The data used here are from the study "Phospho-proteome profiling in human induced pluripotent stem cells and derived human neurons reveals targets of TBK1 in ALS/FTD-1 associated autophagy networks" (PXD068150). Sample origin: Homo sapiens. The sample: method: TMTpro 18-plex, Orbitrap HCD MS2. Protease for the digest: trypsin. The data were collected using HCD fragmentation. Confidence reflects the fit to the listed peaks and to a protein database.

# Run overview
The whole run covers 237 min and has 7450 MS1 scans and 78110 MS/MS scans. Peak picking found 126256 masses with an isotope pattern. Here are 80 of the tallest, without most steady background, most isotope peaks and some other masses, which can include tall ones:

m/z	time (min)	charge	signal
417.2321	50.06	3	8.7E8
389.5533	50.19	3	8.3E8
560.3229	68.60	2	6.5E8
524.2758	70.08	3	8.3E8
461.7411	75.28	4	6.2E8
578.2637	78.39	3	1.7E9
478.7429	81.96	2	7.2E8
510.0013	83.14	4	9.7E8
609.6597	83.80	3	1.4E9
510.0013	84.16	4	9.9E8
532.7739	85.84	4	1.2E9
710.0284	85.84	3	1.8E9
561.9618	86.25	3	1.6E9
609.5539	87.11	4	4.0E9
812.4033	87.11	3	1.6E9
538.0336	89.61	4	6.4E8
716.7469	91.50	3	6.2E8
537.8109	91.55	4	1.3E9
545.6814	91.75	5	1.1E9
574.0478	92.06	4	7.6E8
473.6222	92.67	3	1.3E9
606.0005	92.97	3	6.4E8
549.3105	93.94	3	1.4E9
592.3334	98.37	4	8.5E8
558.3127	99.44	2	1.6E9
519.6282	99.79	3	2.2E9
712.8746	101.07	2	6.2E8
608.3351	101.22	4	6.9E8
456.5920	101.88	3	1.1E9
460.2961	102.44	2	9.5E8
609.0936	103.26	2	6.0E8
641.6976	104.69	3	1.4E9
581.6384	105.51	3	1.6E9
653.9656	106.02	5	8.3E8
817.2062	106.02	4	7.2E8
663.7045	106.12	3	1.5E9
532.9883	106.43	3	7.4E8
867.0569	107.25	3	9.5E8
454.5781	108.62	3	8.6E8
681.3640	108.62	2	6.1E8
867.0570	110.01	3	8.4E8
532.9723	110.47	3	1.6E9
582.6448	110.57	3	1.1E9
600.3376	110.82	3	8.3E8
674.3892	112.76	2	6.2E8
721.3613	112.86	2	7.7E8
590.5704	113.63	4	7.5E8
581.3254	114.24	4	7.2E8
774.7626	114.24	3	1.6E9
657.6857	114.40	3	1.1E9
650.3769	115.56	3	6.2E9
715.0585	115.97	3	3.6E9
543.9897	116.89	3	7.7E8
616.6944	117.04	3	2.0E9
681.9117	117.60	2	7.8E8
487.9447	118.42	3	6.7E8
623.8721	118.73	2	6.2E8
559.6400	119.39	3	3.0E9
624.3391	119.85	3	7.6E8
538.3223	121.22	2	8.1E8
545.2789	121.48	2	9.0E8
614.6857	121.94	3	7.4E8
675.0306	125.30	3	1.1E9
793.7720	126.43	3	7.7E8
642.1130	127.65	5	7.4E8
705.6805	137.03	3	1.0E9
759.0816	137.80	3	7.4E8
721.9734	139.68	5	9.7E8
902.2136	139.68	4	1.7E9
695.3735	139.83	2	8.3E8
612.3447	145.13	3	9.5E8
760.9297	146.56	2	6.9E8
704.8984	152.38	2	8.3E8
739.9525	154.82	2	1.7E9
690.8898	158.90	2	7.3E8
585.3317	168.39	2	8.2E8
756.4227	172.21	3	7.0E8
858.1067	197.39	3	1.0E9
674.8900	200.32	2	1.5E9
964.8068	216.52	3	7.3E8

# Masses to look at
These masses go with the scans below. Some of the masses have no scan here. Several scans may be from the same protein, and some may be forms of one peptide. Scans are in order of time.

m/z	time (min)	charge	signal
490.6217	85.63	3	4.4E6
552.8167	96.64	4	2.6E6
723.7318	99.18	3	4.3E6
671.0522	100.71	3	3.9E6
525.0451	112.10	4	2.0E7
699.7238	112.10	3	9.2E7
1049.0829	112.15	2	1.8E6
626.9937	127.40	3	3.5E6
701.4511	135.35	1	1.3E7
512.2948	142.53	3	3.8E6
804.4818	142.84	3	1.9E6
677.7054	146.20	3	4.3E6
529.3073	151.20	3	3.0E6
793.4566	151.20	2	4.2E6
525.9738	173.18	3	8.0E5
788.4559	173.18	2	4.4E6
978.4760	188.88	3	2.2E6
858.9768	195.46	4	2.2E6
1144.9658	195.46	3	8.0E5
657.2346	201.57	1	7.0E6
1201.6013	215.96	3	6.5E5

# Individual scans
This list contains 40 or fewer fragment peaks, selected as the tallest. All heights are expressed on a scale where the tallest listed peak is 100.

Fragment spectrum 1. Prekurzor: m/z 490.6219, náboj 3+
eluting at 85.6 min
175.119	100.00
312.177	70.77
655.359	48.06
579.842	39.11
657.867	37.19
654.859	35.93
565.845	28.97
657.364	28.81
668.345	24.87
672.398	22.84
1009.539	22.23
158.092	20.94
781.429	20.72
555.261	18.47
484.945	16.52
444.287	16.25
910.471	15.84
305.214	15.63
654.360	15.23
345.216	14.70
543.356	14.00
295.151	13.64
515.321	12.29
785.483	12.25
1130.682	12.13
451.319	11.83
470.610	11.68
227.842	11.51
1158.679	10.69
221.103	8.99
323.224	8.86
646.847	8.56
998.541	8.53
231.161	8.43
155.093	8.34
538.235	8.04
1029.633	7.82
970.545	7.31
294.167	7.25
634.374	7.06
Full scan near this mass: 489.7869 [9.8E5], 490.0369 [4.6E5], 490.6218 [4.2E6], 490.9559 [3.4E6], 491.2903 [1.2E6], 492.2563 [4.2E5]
Proposed peptides:
1) [+304.2071]-RVEILNEHR (confidence 99%)
Source protein: Structural maintenance of chromosomes protein 4 (SMC4, Q9NTJ3)
Marked peaks: y1-NH3 at 158.092, y1 at 175.119, b1(2+) at 231.161, y2-H2O at 294.167, y2-NH3 at 295.151, intact tag at 305.214, y2 at 312.177, b3(2+) at 345.216, p-NH3(3+) at 484.945, b6(2+) at 515.321, y4-NH3 at 538.235, b2-NH3 at 543.356, y4 at 555.261, b7(2+) at 579.842, y5 at 668.345, b3-NH3 at 672.398, y6 at 781.429, b4-NH3 at 785.483, y7 at 910.471, y8 at 1009.539, b6 at 1029.633, a7 at 1130.682, b7 at 1158.679

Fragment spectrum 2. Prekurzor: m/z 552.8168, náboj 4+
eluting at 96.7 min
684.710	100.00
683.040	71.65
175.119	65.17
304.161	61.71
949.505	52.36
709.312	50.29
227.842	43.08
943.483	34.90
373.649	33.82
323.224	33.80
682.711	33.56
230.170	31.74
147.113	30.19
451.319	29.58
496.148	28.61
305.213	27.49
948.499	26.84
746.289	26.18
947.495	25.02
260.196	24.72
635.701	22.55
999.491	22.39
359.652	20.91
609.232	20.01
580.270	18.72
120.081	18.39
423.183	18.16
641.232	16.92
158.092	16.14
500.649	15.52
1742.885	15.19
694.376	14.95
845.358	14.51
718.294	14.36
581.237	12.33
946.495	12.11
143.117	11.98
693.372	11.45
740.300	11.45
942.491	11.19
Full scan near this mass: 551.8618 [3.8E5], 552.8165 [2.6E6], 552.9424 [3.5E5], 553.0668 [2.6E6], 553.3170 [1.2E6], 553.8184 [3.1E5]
Proposed peptides:
1) [+304.2071]-K[+304.2071]NTK[+304.2071]DEFEER (confidence 90%)
Source protein: Eukaryotic translation initiation factor 5B (EIF5B, O60841)
Marked peaks: imm(F) at 120.081, y1-NH3 at 158.092, y1 at 175.119, y2 at 304.161, intact tag at 305.213, b5(3+) at 500.649, y4 at 580.270, b8(3+) at 635.701, y5 at 709.312

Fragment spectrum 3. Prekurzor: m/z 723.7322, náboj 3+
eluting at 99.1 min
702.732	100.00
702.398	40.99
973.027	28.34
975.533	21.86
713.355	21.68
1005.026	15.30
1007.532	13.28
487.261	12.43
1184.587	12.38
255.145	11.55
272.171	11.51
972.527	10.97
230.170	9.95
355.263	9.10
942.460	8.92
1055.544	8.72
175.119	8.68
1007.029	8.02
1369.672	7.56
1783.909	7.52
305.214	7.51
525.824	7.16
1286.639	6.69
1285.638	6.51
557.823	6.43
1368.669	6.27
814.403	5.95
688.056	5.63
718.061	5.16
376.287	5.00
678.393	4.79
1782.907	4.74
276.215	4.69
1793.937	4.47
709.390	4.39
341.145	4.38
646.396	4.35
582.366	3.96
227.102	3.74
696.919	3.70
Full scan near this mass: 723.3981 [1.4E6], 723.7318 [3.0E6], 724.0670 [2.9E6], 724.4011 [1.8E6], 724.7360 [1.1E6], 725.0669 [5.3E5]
Proposed peptides:
1) [+304.2071]-K[+304.2071]M[+15.9949]TEIQTPENTPR (confidence 99%)
Source protein: Structural maintenance of chromosomes protein 4 (SMC4, Q9NTJ3)
Marked peaks: y1 at 175.119, y2-NH3 at 255.145, y2 at 272.171, intact tag at 305.214, internal PEN at 341.145, y4 at 487.261, b4(2+) at 557.823, b6(2+) at 678.393, p-CH4SO(3+) at 702.398, p-CH4SO(3+) 13C at 702.732, y6 at 713.355, p-NH3(3+) at 718.061, y7 at 814.403, y8 at 942.460, y9 at 1055.544, y10 at 1184.587, y11 at 1285.638, y11 13C at 1286.639, y12-CH4SO at 1368.669, y12-CH4SO 13C at 1369.672

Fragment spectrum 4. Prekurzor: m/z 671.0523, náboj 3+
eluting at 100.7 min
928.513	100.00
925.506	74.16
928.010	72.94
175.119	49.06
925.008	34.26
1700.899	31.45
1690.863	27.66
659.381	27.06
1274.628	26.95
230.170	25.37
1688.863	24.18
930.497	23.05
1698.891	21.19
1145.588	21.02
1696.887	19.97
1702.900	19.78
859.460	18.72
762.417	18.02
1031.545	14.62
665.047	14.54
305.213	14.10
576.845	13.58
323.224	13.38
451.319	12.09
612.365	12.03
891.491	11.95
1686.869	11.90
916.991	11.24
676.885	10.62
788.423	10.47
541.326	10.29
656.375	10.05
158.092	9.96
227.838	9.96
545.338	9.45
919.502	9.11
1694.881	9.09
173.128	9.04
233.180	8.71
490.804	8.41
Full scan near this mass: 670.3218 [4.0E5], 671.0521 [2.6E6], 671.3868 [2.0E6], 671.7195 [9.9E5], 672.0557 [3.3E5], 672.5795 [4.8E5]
Proposed peptides:
1) [+304.2071]-K[+304.2071]ENTAAENGLTVR (confidence 99%)
Source protein: General transcription factor 3C polypeptide 1 (GTF3C1, Q12789)
Marked peaks: y1-NH3 at 158.092, y1 at 175.119, intact tag at 305.213, b3(2+) at 490.804, b4(2+) at 541.326, y5 at 545.338, b5(2+) at 576.845, b6(2+) at 612.365, y6 at 659.381, p-H2O(3+) at 665.047, b7(2+) at 676.885, b9(2+) at 762.417, y7 at 788.423, y8 at 859.460, y9 at 930.497, y10 at 1031.545, y11 at 1145.588, y12 at 1274.628

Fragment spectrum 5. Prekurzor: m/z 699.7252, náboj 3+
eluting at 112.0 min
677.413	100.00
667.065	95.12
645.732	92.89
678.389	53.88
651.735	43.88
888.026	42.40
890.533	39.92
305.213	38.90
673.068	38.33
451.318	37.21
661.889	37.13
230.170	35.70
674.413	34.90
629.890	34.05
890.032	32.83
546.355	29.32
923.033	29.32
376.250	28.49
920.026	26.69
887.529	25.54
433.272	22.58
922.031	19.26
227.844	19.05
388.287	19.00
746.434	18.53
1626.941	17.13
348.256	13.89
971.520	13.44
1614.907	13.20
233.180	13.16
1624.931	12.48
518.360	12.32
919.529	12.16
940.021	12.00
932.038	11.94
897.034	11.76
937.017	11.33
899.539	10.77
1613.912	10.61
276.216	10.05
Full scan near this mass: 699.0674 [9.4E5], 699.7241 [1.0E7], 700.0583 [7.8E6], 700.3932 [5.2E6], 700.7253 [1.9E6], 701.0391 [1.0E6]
Proposed peptides:
1) [+304.2071]-AGLQM[+15.9949]K[+304.2071]S[+79.9663]PEK[+304.2071] (confidence 99%)
Source protein: Pygopus homolog 2 (PYGO2, Q9BRQ0)
Marked peaks: intact tag at 305.213, a1 at 348.256, b1 at 376.250, b2 at 433.272, y1 at 451.318, a3 at 518.360, b3 at 546.355, b7-H3PO4(2+) at 661.889, p-H3PO4(3+) at 667.065, b4 at 674.413, y3 at 677.413, p-CH4SO(3+) at 678.389, y4-H3PO4 at 746.434

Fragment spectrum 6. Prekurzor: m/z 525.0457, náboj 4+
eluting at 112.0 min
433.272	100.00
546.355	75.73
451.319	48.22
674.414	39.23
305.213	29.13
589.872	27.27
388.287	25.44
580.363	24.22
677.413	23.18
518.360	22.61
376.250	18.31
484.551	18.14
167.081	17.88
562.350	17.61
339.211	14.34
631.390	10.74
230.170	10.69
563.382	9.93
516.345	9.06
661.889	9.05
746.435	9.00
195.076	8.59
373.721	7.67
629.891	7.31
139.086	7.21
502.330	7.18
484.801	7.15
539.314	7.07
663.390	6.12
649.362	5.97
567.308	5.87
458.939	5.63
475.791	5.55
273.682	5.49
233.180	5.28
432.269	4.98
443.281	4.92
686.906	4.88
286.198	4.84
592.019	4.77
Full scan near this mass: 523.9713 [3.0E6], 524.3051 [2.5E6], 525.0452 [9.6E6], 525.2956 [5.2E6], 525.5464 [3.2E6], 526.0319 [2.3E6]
The same neutral mass as scan 5, in a different charge state and at about the same time. Shared peaks include scan 5's b1, b2, b3, b4, y1 and y3.
Proposed peptides:
1) [+304.2071]-AGLQM[+15.9949]K[+304.2071]S[+79.9663]PEK[+304.2071] (confidence 99%)
Source protein: Pygopus homolog 2 (PYGO2, Q9BRQ0)
Marked peaks: intact tag at 305.213, y3(2+) at 339.211, y4-H3PO4(2+) at 373.721, b1 at 376.250, b2 at 433.272, y1 at 451.319, a3 at 518.360, b3 at 546.355, y2-H2O at 562.350, y2 at 580.363, y5-H3PO4(2+) at 589.872, b7-H3PO4(2+) at 661.889, y6-H3PO4(2+) at 663.390, b4 at 674.414, y3 at 677.413, y4-H3PO4 at 746.435

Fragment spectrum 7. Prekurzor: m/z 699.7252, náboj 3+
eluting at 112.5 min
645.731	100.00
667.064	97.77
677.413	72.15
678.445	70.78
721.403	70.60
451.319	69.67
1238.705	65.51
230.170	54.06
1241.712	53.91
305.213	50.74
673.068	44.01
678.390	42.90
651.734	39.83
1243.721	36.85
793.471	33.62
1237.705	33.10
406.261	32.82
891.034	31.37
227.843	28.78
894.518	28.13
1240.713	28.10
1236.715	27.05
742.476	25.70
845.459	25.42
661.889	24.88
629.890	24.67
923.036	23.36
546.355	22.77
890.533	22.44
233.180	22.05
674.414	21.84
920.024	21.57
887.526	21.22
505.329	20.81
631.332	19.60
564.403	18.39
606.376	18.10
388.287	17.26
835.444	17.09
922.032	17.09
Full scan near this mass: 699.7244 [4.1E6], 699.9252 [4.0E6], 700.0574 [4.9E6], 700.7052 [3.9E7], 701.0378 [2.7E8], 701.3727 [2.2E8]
Same precursor as scan 5. Shared peaks include scan 5's b3, b4, y1 and y3.
Proposed peptides:
1) [+304.2071]-AGLQM[+15.9949]K[+304.2071]S[+79.9663]PEK[+304.2071] (confidence 90%)
Source protein: Pygopus homolog 2 (PYGO2, Q9BRQ0)
Marked peaks: intact tag at 305.213, y1 at 451.319, b3 at 546.355, b7-H3PO4(2+) at 661.889, p-H3PO4(3+) at 667.064, b4 at 674.414, y3 at 677.413, p-CH4SO(3+) at 678.390, b6-NH3 at 1236.715

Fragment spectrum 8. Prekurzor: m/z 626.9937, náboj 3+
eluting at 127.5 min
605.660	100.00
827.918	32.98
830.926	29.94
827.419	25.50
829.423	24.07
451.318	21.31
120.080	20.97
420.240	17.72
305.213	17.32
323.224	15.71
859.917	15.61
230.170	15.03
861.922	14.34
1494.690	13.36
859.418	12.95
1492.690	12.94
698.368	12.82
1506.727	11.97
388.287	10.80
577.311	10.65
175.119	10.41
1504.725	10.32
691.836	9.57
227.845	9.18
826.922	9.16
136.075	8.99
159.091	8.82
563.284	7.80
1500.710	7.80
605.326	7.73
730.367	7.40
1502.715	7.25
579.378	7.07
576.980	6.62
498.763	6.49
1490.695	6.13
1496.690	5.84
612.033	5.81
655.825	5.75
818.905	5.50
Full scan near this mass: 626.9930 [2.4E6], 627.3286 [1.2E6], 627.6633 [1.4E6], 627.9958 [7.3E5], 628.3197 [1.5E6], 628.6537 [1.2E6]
Proposed peptides:
1) [+304.2071]-DWFRDEM[+15.9949]QK[+304.2071] (confidence 50%)
2) none of these (confidence 50%)
Source protein: Eukaryotic translation initiation factor 5B (EIF5B, O60841), if the peptide is right
Marked peaks: imm(F) at 120.080, imm(W) at 159.091, intact tag at 305.213, b1 at 420.240, y1 at 451.318, y2 at 579.378, p-CH4SO(3+) at 605.660, y8-CH4SO(2+) at 698.368, y8(2+) at 730.367

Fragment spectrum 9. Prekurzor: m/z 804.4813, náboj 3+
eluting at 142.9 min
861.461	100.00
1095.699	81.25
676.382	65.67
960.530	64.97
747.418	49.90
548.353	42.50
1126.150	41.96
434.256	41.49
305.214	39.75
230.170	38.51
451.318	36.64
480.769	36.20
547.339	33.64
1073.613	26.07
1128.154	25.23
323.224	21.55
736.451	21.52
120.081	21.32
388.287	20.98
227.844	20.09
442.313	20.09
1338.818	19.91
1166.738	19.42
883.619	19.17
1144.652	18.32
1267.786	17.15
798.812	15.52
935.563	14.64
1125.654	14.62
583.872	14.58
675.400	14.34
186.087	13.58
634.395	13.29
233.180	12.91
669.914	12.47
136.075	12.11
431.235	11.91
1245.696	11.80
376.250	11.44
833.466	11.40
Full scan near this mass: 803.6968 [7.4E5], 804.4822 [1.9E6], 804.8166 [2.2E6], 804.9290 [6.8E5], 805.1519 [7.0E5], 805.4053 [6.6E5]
Proposed peptides:
1) [+304.2071]-ELEANVLATAPDK[+304.2071]K[+304.2071] (confidence 99%)
Source protein: Structural maintenance of chromosomes protein 4 (SMC4, Q9NTJ3)
Marked peaks: internal AN at 186.087, intact tag at 305.214, b1 at 434.256, y2(2+) at 442.313, y1 at 451.318, b2 at 547.339, y4(2+) at 548.353, y5(2+) at 583.872, y6(2+) at 634.395, y7(2+) at 669.914, b3 at 676.382, b4 at 747.418, p-NH3(3+) at 798.812, a5 at 833.466, b5 at 861.461, y2 at 883.619, b6 at 960.530, b7 at 1073.613, y4 at 1095.699, b8 at 1144.652, y5 at 1166.738, b9 at 1245.696, y6 at 1267.786, y7 at 1338.818

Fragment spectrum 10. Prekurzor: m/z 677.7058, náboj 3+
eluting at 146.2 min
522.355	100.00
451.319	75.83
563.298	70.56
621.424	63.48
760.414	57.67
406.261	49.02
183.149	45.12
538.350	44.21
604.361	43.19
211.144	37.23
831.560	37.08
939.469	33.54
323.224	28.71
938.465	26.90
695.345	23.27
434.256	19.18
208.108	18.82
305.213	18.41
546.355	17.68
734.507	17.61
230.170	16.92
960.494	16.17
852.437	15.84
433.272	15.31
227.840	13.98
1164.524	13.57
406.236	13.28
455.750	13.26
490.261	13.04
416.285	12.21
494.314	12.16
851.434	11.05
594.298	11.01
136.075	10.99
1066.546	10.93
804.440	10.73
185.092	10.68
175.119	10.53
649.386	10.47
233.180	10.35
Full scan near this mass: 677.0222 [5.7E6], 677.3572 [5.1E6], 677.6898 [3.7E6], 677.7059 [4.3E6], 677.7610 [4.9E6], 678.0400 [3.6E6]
Proposed peptides:
1) [+304.2071]-TPTSS[+79.9663]PASSPLVAK[+304.2071] (confidence 70%)
2) [+304.2071]-TPTS[+79.9663]SPASSPLVAK[+304.2071] (confidence 20%)
3) [+304.2071]-TPTSSPASS[+79.9663]PLVAK[+304.2071] (confidence 5%)
Source protein: Ribosomal RNA processing protein 1 homolog B (RRP1B, Q14684)
Marked peaks (best match): internal PL-CO at 183.149, internal SP at 185.092, internal PL at 211.144, intact tag at 305.213, b1 at 406.261, y5(2+) at 416.285, y1 at 451.319, y7-H2O(2+) at 494.314, y2 at 522.355, b3 at 604.361, y3 at 621.424, y4 at 734.507, b5-H3PO4 at 760.414, y5 at 831.560

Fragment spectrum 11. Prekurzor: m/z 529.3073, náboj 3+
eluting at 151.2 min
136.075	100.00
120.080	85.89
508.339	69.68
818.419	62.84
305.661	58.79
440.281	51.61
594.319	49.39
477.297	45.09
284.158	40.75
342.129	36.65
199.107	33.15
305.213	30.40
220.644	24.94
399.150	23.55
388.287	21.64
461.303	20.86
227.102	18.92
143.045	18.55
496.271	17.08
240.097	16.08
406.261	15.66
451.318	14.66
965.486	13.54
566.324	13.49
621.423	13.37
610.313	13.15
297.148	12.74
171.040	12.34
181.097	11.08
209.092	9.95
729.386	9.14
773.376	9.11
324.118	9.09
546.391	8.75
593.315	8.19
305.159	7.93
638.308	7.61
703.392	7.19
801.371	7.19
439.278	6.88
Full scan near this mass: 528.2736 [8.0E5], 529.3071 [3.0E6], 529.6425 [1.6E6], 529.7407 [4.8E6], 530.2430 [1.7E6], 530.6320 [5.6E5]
Proposed peptides:
1) [+304.2071]-TAPEDFLGK[+304.2071] (confidence 99%)
Source protein: THO complex subunit 1 (THOC1, Q96FV9)
Marked peaks: imm(F) at 120.080, intact tag at 305.213, internal PED-H2O at 324.118, internal PED at 342.129, b1 at 406.261, y1 at 451.318, b2 at 477.297, y2 at 508.339, y3 at 621.423, b4 at 703.392, b5 at 818.419, b6 at 965.486

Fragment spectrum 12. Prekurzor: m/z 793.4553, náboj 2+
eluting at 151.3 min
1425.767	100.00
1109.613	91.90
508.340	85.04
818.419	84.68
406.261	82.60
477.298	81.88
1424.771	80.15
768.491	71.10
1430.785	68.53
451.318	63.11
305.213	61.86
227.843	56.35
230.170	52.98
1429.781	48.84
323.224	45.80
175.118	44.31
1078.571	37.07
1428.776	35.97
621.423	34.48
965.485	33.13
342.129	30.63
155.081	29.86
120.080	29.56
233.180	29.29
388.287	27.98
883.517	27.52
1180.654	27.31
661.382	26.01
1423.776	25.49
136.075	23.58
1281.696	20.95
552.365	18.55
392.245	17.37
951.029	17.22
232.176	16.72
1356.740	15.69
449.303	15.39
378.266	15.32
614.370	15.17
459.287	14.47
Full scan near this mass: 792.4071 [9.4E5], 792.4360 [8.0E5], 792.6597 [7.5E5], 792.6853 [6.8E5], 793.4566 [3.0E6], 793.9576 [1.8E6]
Same neutral mass as scan 11, at another charge and at about the same time. The peaks in common include that scan's b1, b2, b5, b6, y1, y2 and y3.
Proposed peptides:
1) [+304.2071]-TAPEDFLGK[+304.2071] (confidence 99%)
Source protein: THO complex subunit 1 (THOC1, Q96FV9)
Marked peaks: imm(F) at 120.080, intact tag at 305.213, internal PED at 342.129, a1 at 378.266, b1 at 406.261, a2 at 449.303, y1 at 451.318, b2-H2O at 459.287, b2 at 477.298, y2 at 508.340, y3 at 621.423, y4 at 768.491, b5 at 818.419, y5 at 883.517, b6 at 965.485, b7 at 1078.571, y7 at 1109.613, y8 at 1180.654

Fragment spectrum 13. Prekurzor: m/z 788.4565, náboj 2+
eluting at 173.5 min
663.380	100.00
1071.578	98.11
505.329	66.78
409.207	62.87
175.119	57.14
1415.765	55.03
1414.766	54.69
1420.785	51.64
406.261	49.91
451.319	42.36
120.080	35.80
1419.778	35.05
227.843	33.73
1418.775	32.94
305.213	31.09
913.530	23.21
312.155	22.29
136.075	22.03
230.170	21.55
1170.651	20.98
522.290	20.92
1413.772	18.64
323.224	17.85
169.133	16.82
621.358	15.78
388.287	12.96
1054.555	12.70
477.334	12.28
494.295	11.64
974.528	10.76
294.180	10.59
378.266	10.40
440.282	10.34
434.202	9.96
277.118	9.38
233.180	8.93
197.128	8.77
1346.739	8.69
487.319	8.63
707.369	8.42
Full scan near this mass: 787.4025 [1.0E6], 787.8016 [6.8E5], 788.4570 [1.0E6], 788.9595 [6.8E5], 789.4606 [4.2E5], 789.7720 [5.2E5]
Proposed peptides:
1) [+304.2071]-TVPPVDIVFER (confidence 99%)
Source protein: General transcription factor 3C polypeptide 1 (GTF3C1, Q12789)
Marked peaks: imm(F) at 120.080, internal VP-CO at 169.133, y1 at 175.119, internal VP at 197.128, internal FE at 277.118, internal VPP at 294.180, intact tag at 305.213, internal PVD at 312.155, a1 at 378.266, b1 at 406.261, internal PPVD at 409.207, y3-NH3 at 434.202, a2 at 477.334, b2-H2O at 487.319, b2 at 505.329, internal PPVDI at 522.290, internal PPVDIV at 621.358, y5 at 663.380, b6 at 913.530, y8 at 974.528, y9-NH3 at 1054.555, y9 at 1071.578, y10 at 1170.651

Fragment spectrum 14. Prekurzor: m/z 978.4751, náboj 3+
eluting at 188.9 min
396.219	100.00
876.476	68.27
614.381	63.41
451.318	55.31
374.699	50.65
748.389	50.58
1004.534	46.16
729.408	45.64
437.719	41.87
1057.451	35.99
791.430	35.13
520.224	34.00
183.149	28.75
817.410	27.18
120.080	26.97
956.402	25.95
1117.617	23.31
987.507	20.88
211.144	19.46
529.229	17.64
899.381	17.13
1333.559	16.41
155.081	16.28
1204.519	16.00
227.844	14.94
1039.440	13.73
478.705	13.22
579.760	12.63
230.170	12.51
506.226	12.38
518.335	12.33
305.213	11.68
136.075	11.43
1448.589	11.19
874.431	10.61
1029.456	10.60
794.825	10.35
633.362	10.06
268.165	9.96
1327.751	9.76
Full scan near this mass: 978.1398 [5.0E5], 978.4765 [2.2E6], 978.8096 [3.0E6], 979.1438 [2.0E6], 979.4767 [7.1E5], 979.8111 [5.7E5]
Proposed peptides:
1) [+304.2071]-GRDDC[+47.9847]GTFEDTGPLLQFDYK[+304.2071] (confidence 90%)
Source protein: Ribosomal RNA processing protein 1 homolog B (RRP1B, Q14684)
Marked peaks: imm(F) at 120.080, imm(Y) at 136.075, internal GP at 155.081, internal PL-CO at 183.149, internal PL at 211.144, internal GPL at 268.165, intact tag at 305.213, b4(2+) at 374.699, y1 at 451.318, b6(2+) at 478.705, b2 at 518.335, b7-H2O(2+) at 520.224, b7(2+) at 529.229, y2 at 614.381, b3 at 633.362, y3 at 729.408, b4 at 748.389, b12-H2O(2+) at 794.825, y4 at 876.476, b5 at 899.381, b6 at 956.402, y5-NH3 at 987.507, y5 at 1004.534, a7 at 1029.456, b7-H2O at 1039.440, b7 at 1057.451, y6 at 1117.617, b8 at 1204.519, y8 at 1327.751, b9 at 1333.559, b10 at 1448.589

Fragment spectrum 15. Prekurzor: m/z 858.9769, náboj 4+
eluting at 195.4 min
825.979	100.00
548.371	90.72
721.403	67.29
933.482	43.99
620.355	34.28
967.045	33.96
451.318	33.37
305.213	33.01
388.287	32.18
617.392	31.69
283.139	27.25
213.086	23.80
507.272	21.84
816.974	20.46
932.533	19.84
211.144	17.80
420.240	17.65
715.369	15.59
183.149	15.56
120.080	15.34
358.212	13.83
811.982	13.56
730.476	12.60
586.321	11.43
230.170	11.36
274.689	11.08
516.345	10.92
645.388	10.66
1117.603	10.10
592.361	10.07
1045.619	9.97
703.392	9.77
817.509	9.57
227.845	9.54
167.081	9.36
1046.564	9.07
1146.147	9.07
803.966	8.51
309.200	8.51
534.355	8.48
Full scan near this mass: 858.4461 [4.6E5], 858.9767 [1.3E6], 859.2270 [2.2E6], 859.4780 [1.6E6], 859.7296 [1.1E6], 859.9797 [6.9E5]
Proposed peptides:
1) [+304.2071]-DSITPDIATK[+304.2071]PGQPLFLDSIS[+79.9663]PK[+304.2071] (confidence 99%)
Source protein: Zinc finger protein 800 (ZNF800, Q2TB10)
Marked peaks: imm(F) at 120.080, internal PL-CO at 183.149, internal PL at 211.144, internal PD at 213.086, y2(2+) at 274.689, internal PGQ at 283.139, intact tag at 305.213, y3-H3PO4(2+) at 309.200, internal PLF at 358.212, b1 at 420.240, y1 at 451.318, b2 at 507.272, internal TK[+304.2071]-H2O at 516.345, internal TK[+304.2071] at 534.355, y2 at 548.371, internal PLFLD at 586.321, a3 at 592.361, y3-H3PO4 at 617.392, b3 at 620.355, b4-H2O at 703.392, y3 at 715.369, b4 at 721.403, y4-H3PO4 at 730.476, b10-H2O(2+) at 816.974, y5-H3PO4 at 817.509, b10(2+) at 825.979, y6-H3PO4 at 932.533, b6 at 933.482, b13(2+) at 967.045, y7-H3PO4 at 1045.619, b7 at 1046.564, b8 at 1117.603

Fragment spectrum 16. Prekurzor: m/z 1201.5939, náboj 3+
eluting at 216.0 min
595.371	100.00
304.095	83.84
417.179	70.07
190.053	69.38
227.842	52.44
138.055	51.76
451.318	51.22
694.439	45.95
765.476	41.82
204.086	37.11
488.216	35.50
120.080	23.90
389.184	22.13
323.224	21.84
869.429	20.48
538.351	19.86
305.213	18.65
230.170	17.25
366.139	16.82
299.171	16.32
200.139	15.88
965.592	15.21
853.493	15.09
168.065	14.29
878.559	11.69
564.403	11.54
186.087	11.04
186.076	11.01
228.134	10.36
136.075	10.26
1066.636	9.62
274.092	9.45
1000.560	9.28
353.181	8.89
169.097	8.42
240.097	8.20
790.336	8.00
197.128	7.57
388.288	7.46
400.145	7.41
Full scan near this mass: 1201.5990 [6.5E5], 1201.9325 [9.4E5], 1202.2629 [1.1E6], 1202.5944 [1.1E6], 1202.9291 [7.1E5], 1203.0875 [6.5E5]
Proposed peptides:
1) [+42.0106]-M[+15.9949]NLASQSGEAGAGQLLFANFNQDNTSLAVGSK[+304.2071] (confidence 90%)
Source protein: Isoform 2 of WD repeat domain phosphoinositide-interacting protein 2 (WIPI2, Q9Y4P8-2)
Marked peaks: imm(F) at 120.080, internal GQ at 186.087, b1 at 190.053, internal NL-CO at 200.139, internal NL at 228.134, b2-CH4SO at 240.097, internal NLA at 299.171, b2 at 304.095, intact tag at 305.213, b3-CH4SO at 353.181, a3 at 389.184, b3 at 417.179, y1 at 451.318, b4 at 488.216, y2 at 538.351, y3 at 595.371, y4 at 694.439, y5 at 765.476, b7 at 790.336, y6 at 878.559, y7 at 965.592, y8 at 1066.636

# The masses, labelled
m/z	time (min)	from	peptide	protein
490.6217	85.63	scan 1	[+304.2071]-RVEILNEHR	SMC4
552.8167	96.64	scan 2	[+304.2071]-K[+304.2071]NTK[+304.2071]DEFEER	EIF5B
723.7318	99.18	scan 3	[+304.2071]-K[+304.2071]M[+15.9949]TEIQTPENTPR	SMC4
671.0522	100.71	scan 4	[+304.2071]-K[+304.2071]ENTAAENGLTVR	GTF3C1
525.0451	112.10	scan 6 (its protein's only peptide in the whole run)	[+304.2071]-AGLQM[+15.9949]K[+304.2071]S[+79.9663]PEK[+304.2071]	PYGO2 (rests on one peptide)
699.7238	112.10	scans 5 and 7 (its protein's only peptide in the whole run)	[+304.2071]-AGLQM[+15.9949]K[+304.2071]S[+79.9663]PEK[+304.2071]	PYGO2 (rests on one peptide)
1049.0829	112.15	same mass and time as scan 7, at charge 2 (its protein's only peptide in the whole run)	[+304.2071]-AGLQM[+15.9949]K[+304.2071]S[+79.9663]PEK[+304.2071]	PYGO2 (rests on one peptide)
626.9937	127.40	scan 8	[+304.2071]-DWFRDEM[+15.9949]QK[+304.2071] (uncertain)	EIF5B, if the peptide is right
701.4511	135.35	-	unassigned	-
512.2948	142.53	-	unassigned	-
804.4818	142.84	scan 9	[+304.2071]-ELEANVLATAPDK[+304.2071]K[+304.2071]	SMC4
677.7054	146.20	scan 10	[+304.2071]-TPTSS[+79.9663]PASSPLVAK[+304.2071] (site uncertain)	RRP1B
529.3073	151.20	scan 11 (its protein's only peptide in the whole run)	[+304.2071]-TAPEDFLGK[+304.2071]	THOC1 (rests on one peptide)
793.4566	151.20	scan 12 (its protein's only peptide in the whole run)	[+304.2071]-TAPEDFLGK[+304.2071]	THOC1 (rests on one peptide)
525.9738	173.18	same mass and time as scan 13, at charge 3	[+304.2071]-TVPPVDIVFER	GTF3C1
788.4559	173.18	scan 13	[+304.2071]-TVPPVDIVFER	GTF3C1
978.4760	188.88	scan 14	[+304.2071]-GRDDC[+47.9847]GTFEDTGPLLQFDYK[+304.2071]	RRP1B
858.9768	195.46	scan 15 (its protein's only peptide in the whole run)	[+304.2071]-DSITPDIATK[+304.2071]PGQPLFLDSIS[+79.9663]PK[+304.2071]	ZNF800 (rests on one peptide)
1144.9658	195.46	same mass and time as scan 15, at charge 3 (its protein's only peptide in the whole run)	[+304.2071]-DSITPDIATK[+304.2071]PGQPLFLDSIS[+79.9663]PK[+304.2071]	ZNF800 (rests on one peptide)
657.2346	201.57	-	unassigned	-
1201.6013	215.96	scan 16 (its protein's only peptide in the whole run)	[+42.0106]-M[+15.9949]NLASQSGEAGAGQLLFANFNQDNTSLAVGSK[+304.2071]	WIPI2 (rests on one peptide)

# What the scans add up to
- Scans 1, 3 and 9: 3 peptides of Structural maintenance of chromosomes protein 4 (SMC4, Q9NTJ3). These scans cover residues 273-281, 680-692 and 841-854 of its 1288 residues.
- Scans 4 and 13: 2 peptides of General transcription factor 3C polypeptide 1 (GTF3C1, Q12789). These scans cover residues 356-366 and 1143-1155 of its 2109 residues.
- Scans 10 and 14: 2 peptides of Ribosomal RNA processing protein 1 homolog B (RRP1B, Q14684). These scans cover residues 282-301 and 728-741 of its 758 residues.